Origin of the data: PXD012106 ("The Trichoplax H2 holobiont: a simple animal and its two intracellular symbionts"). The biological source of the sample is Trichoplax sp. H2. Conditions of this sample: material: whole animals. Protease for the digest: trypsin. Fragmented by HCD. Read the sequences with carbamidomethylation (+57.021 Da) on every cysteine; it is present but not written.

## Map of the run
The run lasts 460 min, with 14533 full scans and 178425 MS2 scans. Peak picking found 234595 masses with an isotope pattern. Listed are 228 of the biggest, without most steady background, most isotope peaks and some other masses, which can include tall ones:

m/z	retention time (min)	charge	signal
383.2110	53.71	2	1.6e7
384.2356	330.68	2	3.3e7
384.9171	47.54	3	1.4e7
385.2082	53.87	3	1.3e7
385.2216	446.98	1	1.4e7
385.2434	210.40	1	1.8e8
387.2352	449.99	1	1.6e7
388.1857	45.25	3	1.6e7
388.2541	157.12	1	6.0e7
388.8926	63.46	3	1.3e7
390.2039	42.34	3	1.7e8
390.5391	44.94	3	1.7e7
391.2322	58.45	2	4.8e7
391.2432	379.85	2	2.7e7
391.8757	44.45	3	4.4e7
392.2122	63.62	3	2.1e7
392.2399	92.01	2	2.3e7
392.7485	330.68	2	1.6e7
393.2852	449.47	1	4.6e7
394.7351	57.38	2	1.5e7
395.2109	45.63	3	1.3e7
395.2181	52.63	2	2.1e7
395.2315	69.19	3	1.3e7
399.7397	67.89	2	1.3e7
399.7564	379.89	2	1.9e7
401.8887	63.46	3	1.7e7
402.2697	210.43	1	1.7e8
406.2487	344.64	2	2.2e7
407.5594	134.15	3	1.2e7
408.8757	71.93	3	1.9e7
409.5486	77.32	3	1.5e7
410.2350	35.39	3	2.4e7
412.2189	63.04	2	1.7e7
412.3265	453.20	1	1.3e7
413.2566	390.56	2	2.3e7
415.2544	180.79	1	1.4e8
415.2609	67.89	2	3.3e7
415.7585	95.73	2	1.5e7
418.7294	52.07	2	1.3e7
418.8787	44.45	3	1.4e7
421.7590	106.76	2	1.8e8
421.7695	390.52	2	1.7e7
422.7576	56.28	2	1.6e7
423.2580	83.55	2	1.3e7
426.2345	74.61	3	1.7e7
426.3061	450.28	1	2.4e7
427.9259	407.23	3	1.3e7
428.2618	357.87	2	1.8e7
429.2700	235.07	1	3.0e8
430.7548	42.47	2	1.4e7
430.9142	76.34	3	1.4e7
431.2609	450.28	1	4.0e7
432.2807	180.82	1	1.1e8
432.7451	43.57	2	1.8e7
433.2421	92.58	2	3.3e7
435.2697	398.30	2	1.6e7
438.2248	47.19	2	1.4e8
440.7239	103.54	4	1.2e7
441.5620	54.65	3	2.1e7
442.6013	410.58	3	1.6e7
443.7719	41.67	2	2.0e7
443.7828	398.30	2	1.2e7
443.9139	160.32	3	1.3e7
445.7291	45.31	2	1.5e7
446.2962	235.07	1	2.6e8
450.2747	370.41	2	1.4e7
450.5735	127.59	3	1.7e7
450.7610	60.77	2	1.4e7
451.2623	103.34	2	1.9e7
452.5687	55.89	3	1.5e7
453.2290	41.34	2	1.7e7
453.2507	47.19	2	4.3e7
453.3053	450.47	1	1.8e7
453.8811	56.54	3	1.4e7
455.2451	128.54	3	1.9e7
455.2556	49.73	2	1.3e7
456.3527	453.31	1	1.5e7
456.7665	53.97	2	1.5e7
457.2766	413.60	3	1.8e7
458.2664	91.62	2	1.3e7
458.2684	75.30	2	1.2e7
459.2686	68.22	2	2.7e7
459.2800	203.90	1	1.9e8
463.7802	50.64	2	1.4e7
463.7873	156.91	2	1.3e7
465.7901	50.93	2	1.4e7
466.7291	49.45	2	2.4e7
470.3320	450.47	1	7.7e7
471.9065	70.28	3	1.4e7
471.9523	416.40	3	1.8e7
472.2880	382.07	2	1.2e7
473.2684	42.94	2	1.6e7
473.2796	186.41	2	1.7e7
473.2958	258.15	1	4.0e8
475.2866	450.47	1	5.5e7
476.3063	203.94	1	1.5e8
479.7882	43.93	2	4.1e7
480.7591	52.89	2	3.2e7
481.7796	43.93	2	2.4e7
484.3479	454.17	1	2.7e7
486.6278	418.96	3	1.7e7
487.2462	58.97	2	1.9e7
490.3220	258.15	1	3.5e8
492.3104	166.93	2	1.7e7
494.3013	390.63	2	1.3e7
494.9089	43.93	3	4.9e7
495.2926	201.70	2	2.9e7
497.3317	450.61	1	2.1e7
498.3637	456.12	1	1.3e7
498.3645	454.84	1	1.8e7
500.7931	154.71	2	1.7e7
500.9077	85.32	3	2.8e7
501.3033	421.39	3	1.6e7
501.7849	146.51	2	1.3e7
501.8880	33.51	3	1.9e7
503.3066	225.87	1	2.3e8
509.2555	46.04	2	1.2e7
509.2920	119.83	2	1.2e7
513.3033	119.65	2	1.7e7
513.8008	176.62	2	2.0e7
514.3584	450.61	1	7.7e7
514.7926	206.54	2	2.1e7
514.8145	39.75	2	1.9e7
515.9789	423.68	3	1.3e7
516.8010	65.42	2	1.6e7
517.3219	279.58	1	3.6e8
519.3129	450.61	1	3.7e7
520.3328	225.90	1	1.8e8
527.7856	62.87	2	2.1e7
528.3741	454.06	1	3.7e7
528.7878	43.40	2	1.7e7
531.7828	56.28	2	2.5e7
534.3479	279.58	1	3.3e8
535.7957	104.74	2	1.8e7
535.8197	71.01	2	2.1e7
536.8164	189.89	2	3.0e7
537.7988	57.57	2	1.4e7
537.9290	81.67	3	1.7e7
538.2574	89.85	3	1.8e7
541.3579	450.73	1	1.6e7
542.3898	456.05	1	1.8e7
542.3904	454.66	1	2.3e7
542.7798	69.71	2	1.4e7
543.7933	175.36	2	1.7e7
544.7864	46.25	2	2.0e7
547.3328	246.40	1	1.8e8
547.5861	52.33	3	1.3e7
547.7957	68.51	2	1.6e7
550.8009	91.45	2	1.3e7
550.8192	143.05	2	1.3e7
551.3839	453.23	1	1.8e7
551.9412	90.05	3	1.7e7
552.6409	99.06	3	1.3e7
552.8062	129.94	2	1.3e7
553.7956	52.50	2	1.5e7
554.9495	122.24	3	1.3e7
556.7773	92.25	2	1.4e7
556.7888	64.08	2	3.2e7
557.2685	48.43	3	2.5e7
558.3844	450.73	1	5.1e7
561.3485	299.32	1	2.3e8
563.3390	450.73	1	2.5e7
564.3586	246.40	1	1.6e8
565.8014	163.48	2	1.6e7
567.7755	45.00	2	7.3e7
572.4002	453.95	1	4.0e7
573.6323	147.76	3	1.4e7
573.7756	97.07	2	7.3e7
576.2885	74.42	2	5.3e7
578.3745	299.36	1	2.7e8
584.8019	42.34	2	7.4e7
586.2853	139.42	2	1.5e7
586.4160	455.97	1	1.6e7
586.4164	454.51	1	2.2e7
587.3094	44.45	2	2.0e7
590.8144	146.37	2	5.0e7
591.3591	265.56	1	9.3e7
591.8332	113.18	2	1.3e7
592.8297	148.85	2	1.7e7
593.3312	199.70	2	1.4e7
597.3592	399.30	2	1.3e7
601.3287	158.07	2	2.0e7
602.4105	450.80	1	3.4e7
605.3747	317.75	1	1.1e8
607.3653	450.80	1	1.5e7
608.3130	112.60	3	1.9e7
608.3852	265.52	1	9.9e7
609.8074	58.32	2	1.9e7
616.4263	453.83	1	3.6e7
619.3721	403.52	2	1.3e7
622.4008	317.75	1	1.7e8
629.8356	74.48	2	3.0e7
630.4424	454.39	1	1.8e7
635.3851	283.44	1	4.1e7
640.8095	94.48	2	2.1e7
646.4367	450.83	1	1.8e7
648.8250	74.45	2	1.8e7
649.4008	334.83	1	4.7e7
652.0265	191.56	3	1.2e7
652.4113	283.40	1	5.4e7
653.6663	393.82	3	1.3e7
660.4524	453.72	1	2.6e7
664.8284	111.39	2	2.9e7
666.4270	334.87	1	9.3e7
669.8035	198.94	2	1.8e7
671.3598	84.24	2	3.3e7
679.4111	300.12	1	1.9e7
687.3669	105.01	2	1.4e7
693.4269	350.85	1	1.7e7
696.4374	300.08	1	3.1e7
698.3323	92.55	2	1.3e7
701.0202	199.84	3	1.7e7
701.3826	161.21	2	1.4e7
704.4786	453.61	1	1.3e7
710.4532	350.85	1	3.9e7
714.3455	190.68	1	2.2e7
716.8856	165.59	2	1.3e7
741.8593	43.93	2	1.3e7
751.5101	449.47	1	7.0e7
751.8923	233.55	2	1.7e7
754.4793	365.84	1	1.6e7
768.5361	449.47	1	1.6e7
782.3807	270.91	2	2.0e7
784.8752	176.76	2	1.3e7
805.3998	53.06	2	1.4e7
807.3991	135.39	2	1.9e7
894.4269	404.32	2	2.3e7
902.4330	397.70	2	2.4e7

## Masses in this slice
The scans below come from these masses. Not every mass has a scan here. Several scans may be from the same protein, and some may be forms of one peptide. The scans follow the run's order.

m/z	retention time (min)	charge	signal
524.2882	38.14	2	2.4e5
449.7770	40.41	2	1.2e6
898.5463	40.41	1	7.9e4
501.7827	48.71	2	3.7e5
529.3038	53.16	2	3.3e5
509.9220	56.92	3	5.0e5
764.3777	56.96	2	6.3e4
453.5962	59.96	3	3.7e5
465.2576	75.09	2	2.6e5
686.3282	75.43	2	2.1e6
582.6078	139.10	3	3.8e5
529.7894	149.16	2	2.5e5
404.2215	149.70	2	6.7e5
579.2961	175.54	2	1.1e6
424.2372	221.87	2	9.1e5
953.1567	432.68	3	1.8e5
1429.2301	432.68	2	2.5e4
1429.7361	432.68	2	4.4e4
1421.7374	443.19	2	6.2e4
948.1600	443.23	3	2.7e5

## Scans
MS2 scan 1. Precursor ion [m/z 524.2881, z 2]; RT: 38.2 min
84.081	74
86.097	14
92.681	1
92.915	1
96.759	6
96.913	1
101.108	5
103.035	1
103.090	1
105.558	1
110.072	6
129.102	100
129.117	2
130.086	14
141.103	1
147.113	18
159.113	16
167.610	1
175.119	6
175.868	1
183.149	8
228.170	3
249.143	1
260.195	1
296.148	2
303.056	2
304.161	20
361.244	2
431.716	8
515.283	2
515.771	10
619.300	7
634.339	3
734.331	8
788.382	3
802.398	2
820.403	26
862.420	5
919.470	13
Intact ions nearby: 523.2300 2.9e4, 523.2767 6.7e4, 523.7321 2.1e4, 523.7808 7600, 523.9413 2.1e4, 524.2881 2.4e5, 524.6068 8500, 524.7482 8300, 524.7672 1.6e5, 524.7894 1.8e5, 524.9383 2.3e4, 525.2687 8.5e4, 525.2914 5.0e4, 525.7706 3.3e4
Explained peaks: 147.113 = y1; 260.195 = y2; 361.244 = y3; 634.339 = y6; 820.403 = y8; 919.470 = y9; 228.170 = b2; 788.382 = b8; 129.102 = y1-H2O; 130.086 = y1-NH3; 802.398 = y8-H2O; 101.108 = a1; 515.283 = prec-H2O^2; 515.771 = prec-NH3^2; 84.081 = immonium K-NH3; 86.097 = immonium L/I
Peptide call: KVGEGSETIK - confident

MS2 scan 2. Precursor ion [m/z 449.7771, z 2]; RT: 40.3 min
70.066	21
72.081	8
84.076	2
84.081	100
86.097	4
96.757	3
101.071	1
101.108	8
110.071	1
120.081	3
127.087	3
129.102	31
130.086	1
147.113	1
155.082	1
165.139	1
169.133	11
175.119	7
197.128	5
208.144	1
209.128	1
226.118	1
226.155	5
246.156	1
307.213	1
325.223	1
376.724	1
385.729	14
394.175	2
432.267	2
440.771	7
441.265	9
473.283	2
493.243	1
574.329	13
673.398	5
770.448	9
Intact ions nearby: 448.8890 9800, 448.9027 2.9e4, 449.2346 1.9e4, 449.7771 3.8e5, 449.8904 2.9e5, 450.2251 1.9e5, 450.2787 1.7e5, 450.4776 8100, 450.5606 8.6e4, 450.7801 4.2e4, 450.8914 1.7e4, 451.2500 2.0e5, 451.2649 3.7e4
Explained peaks: 175.119 = y1; 246.156 = y2; 473.283 = y4; 574.329 = y5; 673.398 = y6; 770.448 = y7; 385.729 = y7^2; 226.155 = b2; 325.223 = b3; 376.724 = y7-H2O^2; 208.144 = b2-H2O; 209.128 = b2-NH3; 307.213 = b3-H2O; 101.108 = a1; 440.771 = prec-H2O^2; 441.265 = prec-NH3^2; 169.133 = int(PV-CO); 197.128 = int(PV); 70.066 = immonium P; 72.081 = immonium V; 84.081 = immonium K-NH3; 86.097 = immonium L/I
Peptide call: KPVTNIAR - confident

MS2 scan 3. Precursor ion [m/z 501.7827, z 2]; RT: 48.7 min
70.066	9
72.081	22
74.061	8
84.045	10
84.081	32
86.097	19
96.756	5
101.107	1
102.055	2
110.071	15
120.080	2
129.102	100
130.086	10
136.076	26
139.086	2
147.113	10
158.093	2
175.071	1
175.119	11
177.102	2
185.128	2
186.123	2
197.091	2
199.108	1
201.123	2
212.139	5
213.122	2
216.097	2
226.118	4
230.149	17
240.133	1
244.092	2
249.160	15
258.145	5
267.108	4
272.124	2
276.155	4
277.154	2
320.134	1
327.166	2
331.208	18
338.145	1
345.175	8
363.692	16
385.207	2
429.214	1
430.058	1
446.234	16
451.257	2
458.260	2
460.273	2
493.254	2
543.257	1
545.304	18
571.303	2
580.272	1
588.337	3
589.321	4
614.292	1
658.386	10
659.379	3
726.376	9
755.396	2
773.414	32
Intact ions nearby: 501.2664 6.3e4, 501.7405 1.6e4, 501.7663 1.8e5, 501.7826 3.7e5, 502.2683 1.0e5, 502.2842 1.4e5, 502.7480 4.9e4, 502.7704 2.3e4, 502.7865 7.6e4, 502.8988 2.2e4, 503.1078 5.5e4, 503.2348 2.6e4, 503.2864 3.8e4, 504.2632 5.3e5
Explained peaks: 175.119 = y1; 331.208 = y3; 446.234 = y4; 545.304 = y5; 658.386 = y6; 773.414 = y7; 451.257 = y8^2; 230.149 = b2; 345.175 = b3; 458.260 = b4; 158.093 = y1-NH3; 755.396 = y7-H2O; 212.139 = b2-H2O; 213.122 = b2-NH3; 327.166 = b3-H2O; 74.061 = a1; 272.124 = int(VN(deam)G); 385.207 = int(IVN(deam)G); 72.081 = immonium V; 84.081 = immonium K-NH3; 86.097 = immonium L/I; 101.107 = immonium K
Peptide call: TKDIVN(deam)GVR - confident

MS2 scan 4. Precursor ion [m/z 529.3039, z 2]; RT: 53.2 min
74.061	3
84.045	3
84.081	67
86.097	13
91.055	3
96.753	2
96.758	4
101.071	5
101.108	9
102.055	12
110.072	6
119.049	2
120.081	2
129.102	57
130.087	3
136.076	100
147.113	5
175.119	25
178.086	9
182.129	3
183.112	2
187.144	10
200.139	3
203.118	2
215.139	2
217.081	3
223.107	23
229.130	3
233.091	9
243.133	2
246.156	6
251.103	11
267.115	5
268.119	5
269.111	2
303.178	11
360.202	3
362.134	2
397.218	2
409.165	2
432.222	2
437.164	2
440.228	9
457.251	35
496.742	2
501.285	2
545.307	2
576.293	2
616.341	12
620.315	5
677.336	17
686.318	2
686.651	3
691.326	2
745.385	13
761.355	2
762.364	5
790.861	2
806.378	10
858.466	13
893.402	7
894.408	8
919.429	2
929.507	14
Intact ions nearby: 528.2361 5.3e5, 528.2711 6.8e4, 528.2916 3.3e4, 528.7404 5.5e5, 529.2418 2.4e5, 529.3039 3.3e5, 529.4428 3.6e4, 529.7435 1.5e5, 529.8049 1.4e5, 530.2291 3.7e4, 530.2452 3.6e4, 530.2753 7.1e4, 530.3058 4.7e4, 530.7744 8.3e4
Explained peaks: 175.119 = y1; 303.178 = y2; 432.222 = y3; 545.307 = y4; 616.341 = y5; 745.385 = y6; 858.466 = y7; 929.507 = y8; 200.139 = b2; 182.129 = b2-H2O; 183.112 = b2-NH3; 101.108 = a1; 84.045 = immonium E-H2O; 84.081 = immonium K-NH3; 86.097 = immonium L/I; 101.071 = immonium Q; 102.055 = immonium E
Peptide call: KALEAIEQR - confident
Probably co-isolated: YSEGYPGQR, 2+, precursor 528.74. Ions: 251.103 = b2; 360.202 = y3; 437.164 = b4; 457.251 = y4; 620.315 = y5; 677.336 = y6; 806.378 = y7

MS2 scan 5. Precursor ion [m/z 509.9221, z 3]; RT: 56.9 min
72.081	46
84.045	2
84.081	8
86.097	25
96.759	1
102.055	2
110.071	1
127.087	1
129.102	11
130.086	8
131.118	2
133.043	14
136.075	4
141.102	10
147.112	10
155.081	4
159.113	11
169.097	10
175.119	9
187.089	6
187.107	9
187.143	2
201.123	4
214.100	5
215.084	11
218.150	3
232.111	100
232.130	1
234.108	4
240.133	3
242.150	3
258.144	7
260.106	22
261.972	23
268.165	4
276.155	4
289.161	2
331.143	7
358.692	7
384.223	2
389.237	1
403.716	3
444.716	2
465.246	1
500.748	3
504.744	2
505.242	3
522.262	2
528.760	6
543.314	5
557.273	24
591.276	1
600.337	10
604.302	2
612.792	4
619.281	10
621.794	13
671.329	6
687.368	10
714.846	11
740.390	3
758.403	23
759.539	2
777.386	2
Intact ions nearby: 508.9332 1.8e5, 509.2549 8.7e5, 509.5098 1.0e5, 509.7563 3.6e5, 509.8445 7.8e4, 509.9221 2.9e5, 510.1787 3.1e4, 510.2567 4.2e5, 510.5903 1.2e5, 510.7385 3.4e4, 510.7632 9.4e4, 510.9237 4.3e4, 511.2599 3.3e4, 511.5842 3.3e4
Explained peaks: 175.119 = y1; 358.692 = y6^2; 444.716 = y8^2; 528.760 = y10^2; 557.273 = y11^2; 621.794 = y12^2; 671.329 = y13^2; 714.846 = y14^2; 187.107 = b2; 612.792 = y12-H2O^2; 169.097 = b2-H2O; 268.165 = b3-H2O; 159.113 = a2; 72.081 = immonium V; 84.045 = immonium E-H2O; 102.055 = immonium E
Peptide call: VSVEGPAGDANAERR - confident
Probably co-isolated: CVASGPGIEK, 2+, precursor 509.25. Ions: 147.112 = y1; 260.106 = b2; 276.155 = y2; 331.143 = b3; 389.237 = y3; 543.314 = y5; 600.337 = y6; 687.368 = y7; 758.403 = y8

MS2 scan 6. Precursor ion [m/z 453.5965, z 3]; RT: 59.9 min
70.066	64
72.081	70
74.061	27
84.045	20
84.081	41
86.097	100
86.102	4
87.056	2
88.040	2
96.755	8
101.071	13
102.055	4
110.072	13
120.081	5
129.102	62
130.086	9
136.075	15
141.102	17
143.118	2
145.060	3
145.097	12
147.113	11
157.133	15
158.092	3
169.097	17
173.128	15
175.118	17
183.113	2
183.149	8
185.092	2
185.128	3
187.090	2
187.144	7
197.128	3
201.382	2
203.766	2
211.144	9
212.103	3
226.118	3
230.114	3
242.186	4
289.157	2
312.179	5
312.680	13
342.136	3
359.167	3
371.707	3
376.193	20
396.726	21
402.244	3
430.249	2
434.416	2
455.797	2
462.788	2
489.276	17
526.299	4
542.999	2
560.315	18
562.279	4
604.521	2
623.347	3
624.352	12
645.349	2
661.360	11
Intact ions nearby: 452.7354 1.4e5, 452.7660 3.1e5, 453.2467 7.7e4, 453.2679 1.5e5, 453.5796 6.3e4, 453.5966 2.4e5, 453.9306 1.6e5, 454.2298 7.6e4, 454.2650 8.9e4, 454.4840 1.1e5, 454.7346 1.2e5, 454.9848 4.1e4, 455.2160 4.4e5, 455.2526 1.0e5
Explained peaks: 175.118 = y1; 376.193 = y3; 489.276 = y4; 560.315 = y5; 661.360 = y6; 623.347 = y11^2; 242.186 = b2; 158.092 = y1-NH3; 359.167 = y3-NH3; 72.081 = immonium V; 74.061 = immonium T; 84.045 = immonium Q-NH3; 84.081 = immonium K-NH3; 86.097 = immonium L/I; 87.056 = immonium N; 101.071 = immonium Q
Peptide call: IKQTQVTALSNR - confident

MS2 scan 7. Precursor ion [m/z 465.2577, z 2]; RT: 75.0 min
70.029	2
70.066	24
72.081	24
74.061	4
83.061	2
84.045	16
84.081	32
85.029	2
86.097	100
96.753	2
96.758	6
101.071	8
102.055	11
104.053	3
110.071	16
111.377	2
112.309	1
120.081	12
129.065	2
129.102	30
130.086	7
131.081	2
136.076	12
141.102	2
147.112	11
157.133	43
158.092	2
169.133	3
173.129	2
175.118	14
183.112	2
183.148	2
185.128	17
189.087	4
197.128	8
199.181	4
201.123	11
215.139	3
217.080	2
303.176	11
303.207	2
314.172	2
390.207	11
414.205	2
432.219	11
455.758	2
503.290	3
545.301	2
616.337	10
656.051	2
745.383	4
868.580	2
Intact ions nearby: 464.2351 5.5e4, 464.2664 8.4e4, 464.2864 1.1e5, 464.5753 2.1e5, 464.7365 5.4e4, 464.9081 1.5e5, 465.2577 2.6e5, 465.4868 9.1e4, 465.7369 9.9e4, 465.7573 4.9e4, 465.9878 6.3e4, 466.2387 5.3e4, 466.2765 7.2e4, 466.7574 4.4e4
Relative to scan 4, this peptide measures about 128.09 Da lighter. Recurring here: that scan's y1, y2, y3, y4, y5 and y6.
Explained peaks: 175.118 = y1; 303.176 = y2; 432.219 = y3; 545.301 = y4; 616.337 = y5; 745.383 = y6; 185.128 = b2; 314.172 = b3; 158.092 = y1-NH3; 414.205 = y3-H2O; 157.133 = a2; 84.045 = immonium E-H2O; 86.097 = immonium L/I; 101.071 = immonium Q; 102.055 = immonium E
Peptide call: ALEAIEQR - confident

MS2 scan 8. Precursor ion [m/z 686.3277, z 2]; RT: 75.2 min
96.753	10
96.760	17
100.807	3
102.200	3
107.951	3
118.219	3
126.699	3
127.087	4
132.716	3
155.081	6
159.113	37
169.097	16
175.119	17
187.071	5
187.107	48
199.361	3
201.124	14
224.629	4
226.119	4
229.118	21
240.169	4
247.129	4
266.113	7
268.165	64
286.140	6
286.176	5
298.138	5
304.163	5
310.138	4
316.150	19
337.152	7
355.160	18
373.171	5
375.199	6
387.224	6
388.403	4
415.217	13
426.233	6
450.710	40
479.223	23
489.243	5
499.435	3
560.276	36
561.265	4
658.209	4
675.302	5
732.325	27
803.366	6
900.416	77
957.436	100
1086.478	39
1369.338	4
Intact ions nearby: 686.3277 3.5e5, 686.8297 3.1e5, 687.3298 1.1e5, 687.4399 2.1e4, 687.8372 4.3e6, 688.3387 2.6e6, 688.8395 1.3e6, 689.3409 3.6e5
Against scan 5, this peptide measures about 156.10 Da lighter. The peaks in common include scan 5's b2 and y1. Shifted by that mass, divided by the ion's charge: that scan's y10^2 to 450.710 (y9^2 here), y11^2 to 479.223 (y10^2 here).
Explained peaks: 175.119 = y1; 304.163 = y2; 375.199 = y3; 489.243 = y4; 560.276 = y5; 675.302 = y6; 732.325 = y7; 803.366 = y8; 900.416 = y9; 450.710 = y9^2; 957.436 = y10; 479.223 = y10^2; 1086.478 = y11; 187.107 = b2; 286.176 = b3; 415.217 = b4; 169.097 = b2-H2O; 268.165 = b3-H2O; 159.113 = a2; 387.224 = a4; 127.087 = int(GP-CO); 155.081 = int(GP); 187.071 = int(EG); 201.124 = int(VE-CO); 226.119 = int(GPA); 229.118 = int(VE); 286.140 = int(VEG); 298.138 = int(SVE-H2O); 316.150 = int(SVE); 355.160 = int(EGPA); 373.171 = int(SVEG)
Peptide call: VSVEGPAGDANAER - confident

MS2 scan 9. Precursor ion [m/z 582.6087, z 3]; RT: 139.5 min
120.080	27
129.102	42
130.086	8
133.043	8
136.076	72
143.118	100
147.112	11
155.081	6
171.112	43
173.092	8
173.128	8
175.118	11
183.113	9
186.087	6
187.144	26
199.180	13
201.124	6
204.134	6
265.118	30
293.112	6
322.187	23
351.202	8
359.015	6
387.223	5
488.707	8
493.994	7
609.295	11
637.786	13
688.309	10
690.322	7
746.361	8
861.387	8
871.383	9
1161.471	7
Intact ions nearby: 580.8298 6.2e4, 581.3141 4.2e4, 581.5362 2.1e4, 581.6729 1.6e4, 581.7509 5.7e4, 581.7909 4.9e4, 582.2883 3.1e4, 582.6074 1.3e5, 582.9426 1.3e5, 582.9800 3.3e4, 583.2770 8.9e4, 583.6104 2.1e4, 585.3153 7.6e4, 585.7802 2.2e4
Explained peaks: 175.118 = y1; 322.187 = y2; 609.295 = y5; 746.361 = y6; 861.387 = y7; 488.707 = y8^2; 1161.471 = y10; 637.786 = y11^2; 688.309 = y12^2; 171.112 = b2; 143.118 = a2; 155.081 = int(AT-H2O); 173.092 = int(AT); 186.087 = int(GQ); 120.080 = immonium F
Peptide call: GLEATIGQDDHSAEFR - confident

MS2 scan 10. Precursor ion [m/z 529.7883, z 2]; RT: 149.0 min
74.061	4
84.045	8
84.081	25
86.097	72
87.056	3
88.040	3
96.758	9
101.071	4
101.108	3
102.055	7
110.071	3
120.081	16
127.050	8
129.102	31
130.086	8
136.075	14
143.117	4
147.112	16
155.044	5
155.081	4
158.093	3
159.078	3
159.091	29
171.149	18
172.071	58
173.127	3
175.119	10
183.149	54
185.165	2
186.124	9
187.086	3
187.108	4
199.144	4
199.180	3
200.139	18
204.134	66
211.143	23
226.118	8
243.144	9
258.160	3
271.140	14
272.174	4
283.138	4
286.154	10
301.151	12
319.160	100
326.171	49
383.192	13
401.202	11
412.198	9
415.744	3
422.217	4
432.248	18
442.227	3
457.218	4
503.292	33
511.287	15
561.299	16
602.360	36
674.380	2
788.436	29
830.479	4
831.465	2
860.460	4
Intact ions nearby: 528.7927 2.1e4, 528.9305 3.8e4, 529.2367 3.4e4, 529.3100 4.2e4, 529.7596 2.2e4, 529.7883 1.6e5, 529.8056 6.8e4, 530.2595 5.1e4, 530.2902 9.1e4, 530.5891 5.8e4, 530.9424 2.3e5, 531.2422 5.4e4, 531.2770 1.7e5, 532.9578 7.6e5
Explained peaks: 175.119 = y1; 503.292 = y5; 602.360 = y6; 788.436 = y7; 172.071 = b2; 271.140 = b3; 457.218 = b4; 158.093 = y1-NH3; 155.044 = b2-NH3; 243.144 = a3; 87.056 = immonium N; 159.091 = immonium W
Peptide call: GNVWVAAVSR - confident

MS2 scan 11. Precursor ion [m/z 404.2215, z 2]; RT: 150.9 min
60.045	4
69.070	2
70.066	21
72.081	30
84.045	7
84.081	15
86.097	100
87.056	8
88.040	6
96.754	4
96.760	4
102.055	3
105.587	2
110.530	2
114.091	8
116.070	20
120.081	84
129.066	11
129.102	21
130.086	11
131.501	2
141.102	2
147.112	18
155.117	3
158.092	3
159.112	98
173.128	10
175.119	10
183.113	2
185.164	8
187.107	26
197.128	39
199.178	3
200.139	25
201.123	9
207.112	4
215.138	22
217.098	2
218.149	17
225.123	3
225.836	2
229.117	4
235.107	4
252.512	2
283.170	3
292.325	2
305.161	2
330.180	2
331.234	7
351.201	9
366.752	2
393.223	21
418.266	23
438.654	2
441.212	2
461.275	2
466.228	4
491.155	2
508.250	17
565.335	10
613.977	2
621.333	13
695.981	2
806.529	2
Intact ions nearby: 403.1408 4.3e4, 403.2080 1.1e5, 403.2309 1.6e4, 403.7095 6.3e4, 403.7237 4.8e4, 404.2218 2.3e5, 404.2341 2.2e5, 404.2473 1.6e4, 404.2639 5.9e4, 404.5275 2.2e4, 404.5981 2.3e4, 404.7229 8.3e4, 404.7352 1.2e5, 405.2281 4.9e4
Explained peaks: 175.119 = y1; 393.223 = y3; 508.250 = y4; 621.333 = y5; 187.107 = b2; 158.092 = y1-NH3; 305.161 = y2-NH3; 60.045 = a1; 159.112 = a2; 201.123 = int(ID-CO); 229.117 = int(ID); 72.081 = immonium V; 86.097 = immonium L/I; 88.040 = immonium D; 120.081 = immonium F
Peptide call: SVIDAFR - probable

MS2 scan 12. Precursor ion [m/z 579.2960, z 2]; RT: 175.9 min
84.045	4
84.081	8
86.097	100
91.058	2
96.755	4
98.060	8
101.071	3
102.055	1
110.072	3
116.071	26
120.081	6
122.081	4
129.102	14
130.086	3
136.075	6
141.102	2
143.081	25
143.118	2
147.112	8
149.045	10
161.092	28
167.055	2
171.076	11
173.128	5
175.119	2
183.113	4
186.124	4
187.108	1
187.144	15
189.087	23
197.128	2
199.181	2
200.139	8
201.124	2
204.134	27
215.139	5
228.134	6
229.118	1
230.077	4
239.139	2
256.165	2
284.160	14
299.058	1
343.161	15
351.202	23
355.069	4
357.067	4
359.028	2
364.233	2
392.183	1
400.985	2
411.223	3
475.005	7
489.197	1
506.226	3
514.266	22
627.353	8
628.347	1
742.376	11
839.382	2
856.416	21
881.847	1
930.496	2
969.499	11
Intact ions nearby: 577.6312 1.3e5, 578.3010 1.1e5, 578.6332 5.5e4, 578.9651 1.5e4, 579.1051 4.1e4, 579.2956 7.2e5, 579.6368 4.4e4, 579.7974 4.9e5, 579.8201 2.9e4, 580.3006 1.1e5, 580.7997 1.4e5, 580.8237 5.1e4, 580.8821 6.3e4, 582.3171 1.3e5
Explained peaks: 147.112 = y1; 204.134 = y2; 351.202 = y3; 514.266 = y4; 627.353 = y5; 742.376 = y6; 856.416 = y7; 969.499 = y8; 189.087 = b2; 129.102 = y1-H2O; 130.086 = y1-NH3; 186.124 = y2-H2O; 187.108 = y2-NH3; 171.076 = b2-H2O; 284.160 = b3-H2O; 161.092 = a2; 187.144 = int(TL-CO); 197.128 = int(TL-H2O); 200.139 = int(LN-CO); 201.124 = int(DI-CO); 215.139 = int(TL); 228.134 = int(LN); 229.118 = int(DI); 230.077 = int(ND); 343.161 = int(LND); 392.183 = int(DIY); 506.226 = int(NDIY); 84.081 = immonium K-NH3; 86.097 = immonium L/I; 120.081 = immonium F; 136.075 = immonium Y
Peptide call: STLNDIYFGK - confident

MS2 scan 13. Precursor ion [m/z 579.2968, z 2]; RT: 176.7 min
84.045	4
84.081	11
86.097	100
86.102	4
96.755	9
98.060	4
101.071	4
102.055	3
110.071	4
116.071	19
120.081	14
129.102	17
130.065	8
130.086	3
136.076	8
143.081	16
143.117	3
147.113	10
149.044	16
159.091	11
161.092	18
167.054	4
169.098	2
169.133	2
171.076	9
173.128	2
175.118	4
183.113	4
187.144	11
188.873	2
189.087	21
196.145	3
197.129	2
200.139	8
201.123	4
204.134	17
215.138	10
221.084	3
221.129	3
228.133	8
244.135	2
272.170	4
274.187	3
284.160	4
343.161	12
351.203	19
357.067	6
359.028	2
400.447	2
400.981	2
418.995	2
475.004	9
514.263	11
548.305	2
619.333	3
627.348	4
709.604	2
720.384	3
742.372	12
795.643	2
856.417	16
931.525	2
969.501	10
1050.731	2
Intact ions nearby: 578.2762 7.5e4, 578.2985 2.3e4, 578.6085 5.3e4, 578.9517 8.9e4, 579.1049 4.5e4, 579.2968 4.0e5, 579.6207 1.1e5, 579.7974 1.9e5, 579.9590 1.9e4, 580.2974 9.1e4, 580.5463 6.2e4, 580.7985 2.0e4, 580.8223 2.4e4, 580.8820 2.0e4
Same precursor as scan 12. Recurring here: that scan's y1, y2, y3, y4, y5, y6, y7 and y8.
Explained peaks: 147.113 = y1; 204.134 = y2; 351.203 = y3; 514.263 = y4; 627.348 = y5; 742.372 = y6; 856.417 = y7; 969.501 = y8; 189.087 = b2; 129.102 = y1-H2O; 130.086 = y1-NH3; 171.076 = b2-H2O; 284.160 = b3-H2O; 161.092 = a2; 187.144 = int(TL-CO); 197.129 = int(TL-H2O); 200.139 = int(LN-CO); 215.138 = int(TL); 228.133 = int(LN); 343.161 = int(LND); 84.081 = immonium K-NH3; 86.097 = immonium L/I; 120.081 = immonium F; 136.076 = immonium Y
Peptide call: STLNDIYFGK - confident

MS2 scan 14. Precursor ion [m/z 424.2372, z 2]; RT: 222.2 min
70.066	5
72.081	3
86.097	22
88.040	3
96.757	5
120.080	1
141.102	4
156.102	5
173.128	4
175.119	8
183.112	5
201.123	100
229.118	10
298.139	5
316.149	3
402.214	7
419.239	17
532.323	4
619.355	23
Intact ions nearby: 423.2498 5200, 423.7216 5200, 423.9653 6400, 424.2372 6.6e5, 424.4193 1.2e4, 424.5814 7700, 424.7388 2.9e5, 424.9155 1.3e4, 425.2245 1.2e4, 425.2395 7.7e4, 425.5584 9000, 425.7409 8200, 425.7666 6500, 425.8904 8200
Explained peaks: 175.119 = y1; 419.239 = y3; 532.323 = y4; 619.355 = y5; 229.118 = b2; 316.149 = b3; 402.214 = y3-NH3; 298.139 = b3-H2O; 88.040 = a1; 201.123 = a2; 70.066 = immonium P; 86.097 = immonium L/I; 120.080 = immonium F
Peptide call: DISLPFR - likely

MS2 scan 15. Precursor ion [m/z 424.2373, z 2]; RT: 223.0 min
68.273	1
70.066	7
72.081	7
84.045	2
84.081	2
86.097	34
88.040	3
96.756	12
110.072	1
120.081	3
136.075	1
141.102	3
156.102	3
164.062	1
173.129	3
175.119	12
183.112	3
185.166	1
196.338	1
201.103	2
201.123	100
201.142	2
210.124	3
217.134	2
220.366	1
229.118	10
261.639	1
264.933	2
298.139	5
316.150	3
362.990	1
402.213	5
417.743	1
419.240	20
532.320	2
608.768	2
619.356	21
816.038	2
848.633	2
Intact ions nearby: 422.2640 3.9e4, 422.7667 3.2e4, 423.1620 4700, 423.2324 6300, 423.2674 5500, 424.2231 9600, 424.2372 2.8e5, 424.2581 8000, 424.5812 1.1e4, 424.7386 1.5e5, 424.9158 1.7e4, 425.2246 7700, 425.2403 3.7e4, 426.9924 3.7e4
Explained peaks: 175.119 = y1; 419.240 = y3; 532.320 = y4; 619.356 = y5; 229.118 = b2; 316.150 = b3; 402.213 = y3-NH3; 298.139 = b3-H2O; 88.040 = a1; 201.123 = a2; 70.066 = immonium P; 86.097 = immonium L/I; 120.081 = immonium F
Peptide call: DISLPFR - possible

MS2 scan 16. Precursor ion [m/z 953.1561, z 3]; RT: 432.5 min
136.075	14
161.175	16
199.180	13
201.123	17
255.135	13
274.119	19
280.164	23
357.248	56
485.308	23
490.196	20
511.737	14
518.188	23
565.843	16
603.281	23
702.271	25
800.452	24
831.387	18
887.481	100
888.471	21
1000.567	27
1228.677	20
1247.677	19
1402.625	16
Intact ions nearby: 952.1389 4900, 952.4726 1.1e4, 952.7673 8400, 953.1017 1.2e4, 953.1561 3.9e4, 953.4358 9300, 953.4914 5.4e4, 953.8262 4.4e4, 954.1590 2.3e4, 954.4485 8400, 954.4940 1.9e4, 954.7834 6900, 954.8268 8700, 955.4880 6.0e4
Explained peaks: 357.248 = y3; 485.308 = y4; 800.452 = y7; 887.481 = y8; 1000.567 = y9; 1228.677 = y11; 490.196 = b4; 603.281 = b5; 831.387 = b7; 201.123 = int(SL); 518.188 = int(LCED); 702.271 = int(PSLCED)
Peptide call: NLM(ox)DLIDLVPSLCEDLLSSIDQPLK - probable

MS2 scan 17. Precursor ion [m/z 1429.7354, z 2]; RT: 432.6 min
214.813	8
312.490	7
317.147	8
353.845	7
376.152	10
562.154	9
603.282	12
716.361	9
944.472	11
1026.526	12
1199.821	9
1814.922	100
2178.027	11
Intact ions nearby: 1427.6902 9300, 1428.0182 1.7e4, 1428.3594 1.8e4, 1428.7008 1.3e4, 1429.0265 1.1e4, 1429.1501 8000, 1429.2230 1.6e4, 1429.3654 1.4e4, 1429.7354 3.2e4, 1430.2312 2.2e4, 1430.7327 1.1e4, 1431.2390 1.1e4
Explained peaks: 1814.922 = y16; 603.282 = b5; 716.361 = b6; 944.472 = b8; 1026.526 = b9-NH3; 376.152 = int(LM(ox)D)
Peptide call: NLM(ox)DLIDLVPSLCEDLLSSIDQPLK at M+1 - possible

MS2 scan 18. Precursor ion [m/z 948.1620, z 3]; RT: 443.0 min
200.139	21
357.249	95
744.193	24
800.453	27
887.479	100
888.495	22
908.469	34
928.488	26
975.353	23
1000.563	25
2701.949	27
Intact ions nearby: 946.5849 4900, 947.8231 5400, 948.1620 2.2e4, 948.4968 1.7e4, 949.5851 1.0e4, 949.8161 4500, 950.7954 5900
Explained peaks: 357.249 = y3; 800.453 = y7; 887.479 = y8; 1000.563 = y9; 928.488 = b8; 200.139 = a2
Peptide call: NLMDLIDLVPSLCEDLLSSIDQPLK at M+1 - possible

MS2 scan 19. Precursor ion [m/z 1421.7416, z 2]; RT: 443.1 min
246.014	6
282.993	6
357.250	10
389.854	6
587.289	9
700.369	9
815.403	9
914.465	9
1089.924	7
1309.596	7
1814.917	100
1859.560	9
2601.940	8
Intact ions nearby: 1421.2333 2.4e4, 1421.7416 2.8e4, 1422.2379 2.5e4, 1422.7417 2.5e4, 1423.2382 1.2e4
Explained peaks: 357.250 = y3; 1814.917 = y16; 587.289 = b5; 700.369 = b6; 815.403 = b7
Peptide call: NLMDLIDLVPSLCEDLLSSIDQPLK at M+1 - possible

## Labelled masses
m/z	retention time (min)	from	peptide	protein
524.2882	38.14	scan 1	KVGEGSETIK	F-actin-capping protein subunit beta (B3RZI5)
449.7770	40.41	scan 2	KPVTNIAR	MHD domain-containing protein (B3RZ74)
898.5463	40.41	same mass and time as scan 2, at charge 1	KPVTNIAR	MHD domain-containing protein (B3RZ74)
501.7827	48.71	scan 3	TKDIVN(deam)GVR	F-actin-capping protein subunit beta (B3RZI5)
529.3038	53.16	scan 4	KALEAIEQR	Syntaxin 1.4 (B3RZQ2)
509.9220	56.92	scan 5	VSVEGPAGDANAERR	MHD domain-containing protein (B3RZ74)
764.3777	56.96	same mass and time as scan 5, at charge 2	VSVEGPAGDANAERR	MHD domain-containing protein (B3RZ74)
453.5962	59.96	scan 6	IKQTQVTALSNR	Syntaxin 1.4 (B3RZQ2)
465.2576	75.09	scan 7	ALEAIEQR	Syntaxin 1.4 (B3RZQ2)
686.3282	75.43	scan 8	VSVEGPAGDANAER	MHD domain-containing protein (B3RZ74)
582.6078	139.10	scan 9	GLEATIGQDDHSAEFR	Syntaxin 1.4 (B3RZQ2)
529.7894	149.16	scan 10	GNVWVAAVSR	MHD domain-containing protein (B3RZ74)
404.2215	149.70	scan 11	SVIDAFR	MHD domain-containing protein (B3RZ74)
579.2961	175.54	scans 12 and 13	STLNDIYFGK	F-actin-capping protein subunit beta (B3RZI5)
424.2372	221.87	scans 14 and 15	DISLPFR (uncertain)	MHD domain-containing protein (B3RZ74), if the peptide is right
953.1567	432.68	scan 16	NLM(ox)DLIDLVPSLCEDLLSSIDQPLK	F-actin-capping protein subunit beta (B3RZI5)
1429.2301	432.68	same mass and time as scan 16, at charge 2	NLM(ox)DLIDLVPSLCEDLLSSIDQPLK	F-actin-capping protein subunit beta (B3RZI5)
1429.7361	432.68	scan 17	NLM(ox)DLIDLVPSLCEDLLSSIDQPLK at M+1 (uncertain)	F-actin-capping protein subunit beta (B3RZI5), if the peptide is right
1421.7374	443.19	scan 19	NLMDLIDLVPSLCEDLLSSIDQPLK at M+1 (uncertain)	F-actin-capping protein subunit beta (B3RZI5), if the peptide is right
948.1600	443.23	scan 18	NLMDLIDLVPSLCEDLLSSIDQPLK at M+1 (uncertain)	F-actin-capping protein subunit beta (B3RZI5), if the peptide is right

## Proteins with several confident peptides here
- Scans 1, 3, 12, 13 and 16: 4 peptides of F-actin-capping protein subunit beta (TRIADDRAFT_64014, B3RZI5, Trichoplax adhaerens). These scans cover residues 41-65, 153-162 and 243-261 of its 291 residues. Scans 17, 18 and 19 may belong here too.
- Scans 2, 5, 8, 10 and 11: 5 peptides of MHD domain-containing protein (TRIADDRAFT_64000, B3RZ74, Trichoplax adhaerens). These scans cover residues 27-33, 45-52, 61-70 and 218-232 of its 433 residues. Scans 14 and 15 may belong here too.
- Scans 4, 6, 7 and 9: 4 peptides of Syntaxin 1.4 (TRIADDRAFT_66402, B3RZQ2, Trichoplax adhaerens). These scans cover residues 101-128 and 192-200 of its 307 residues.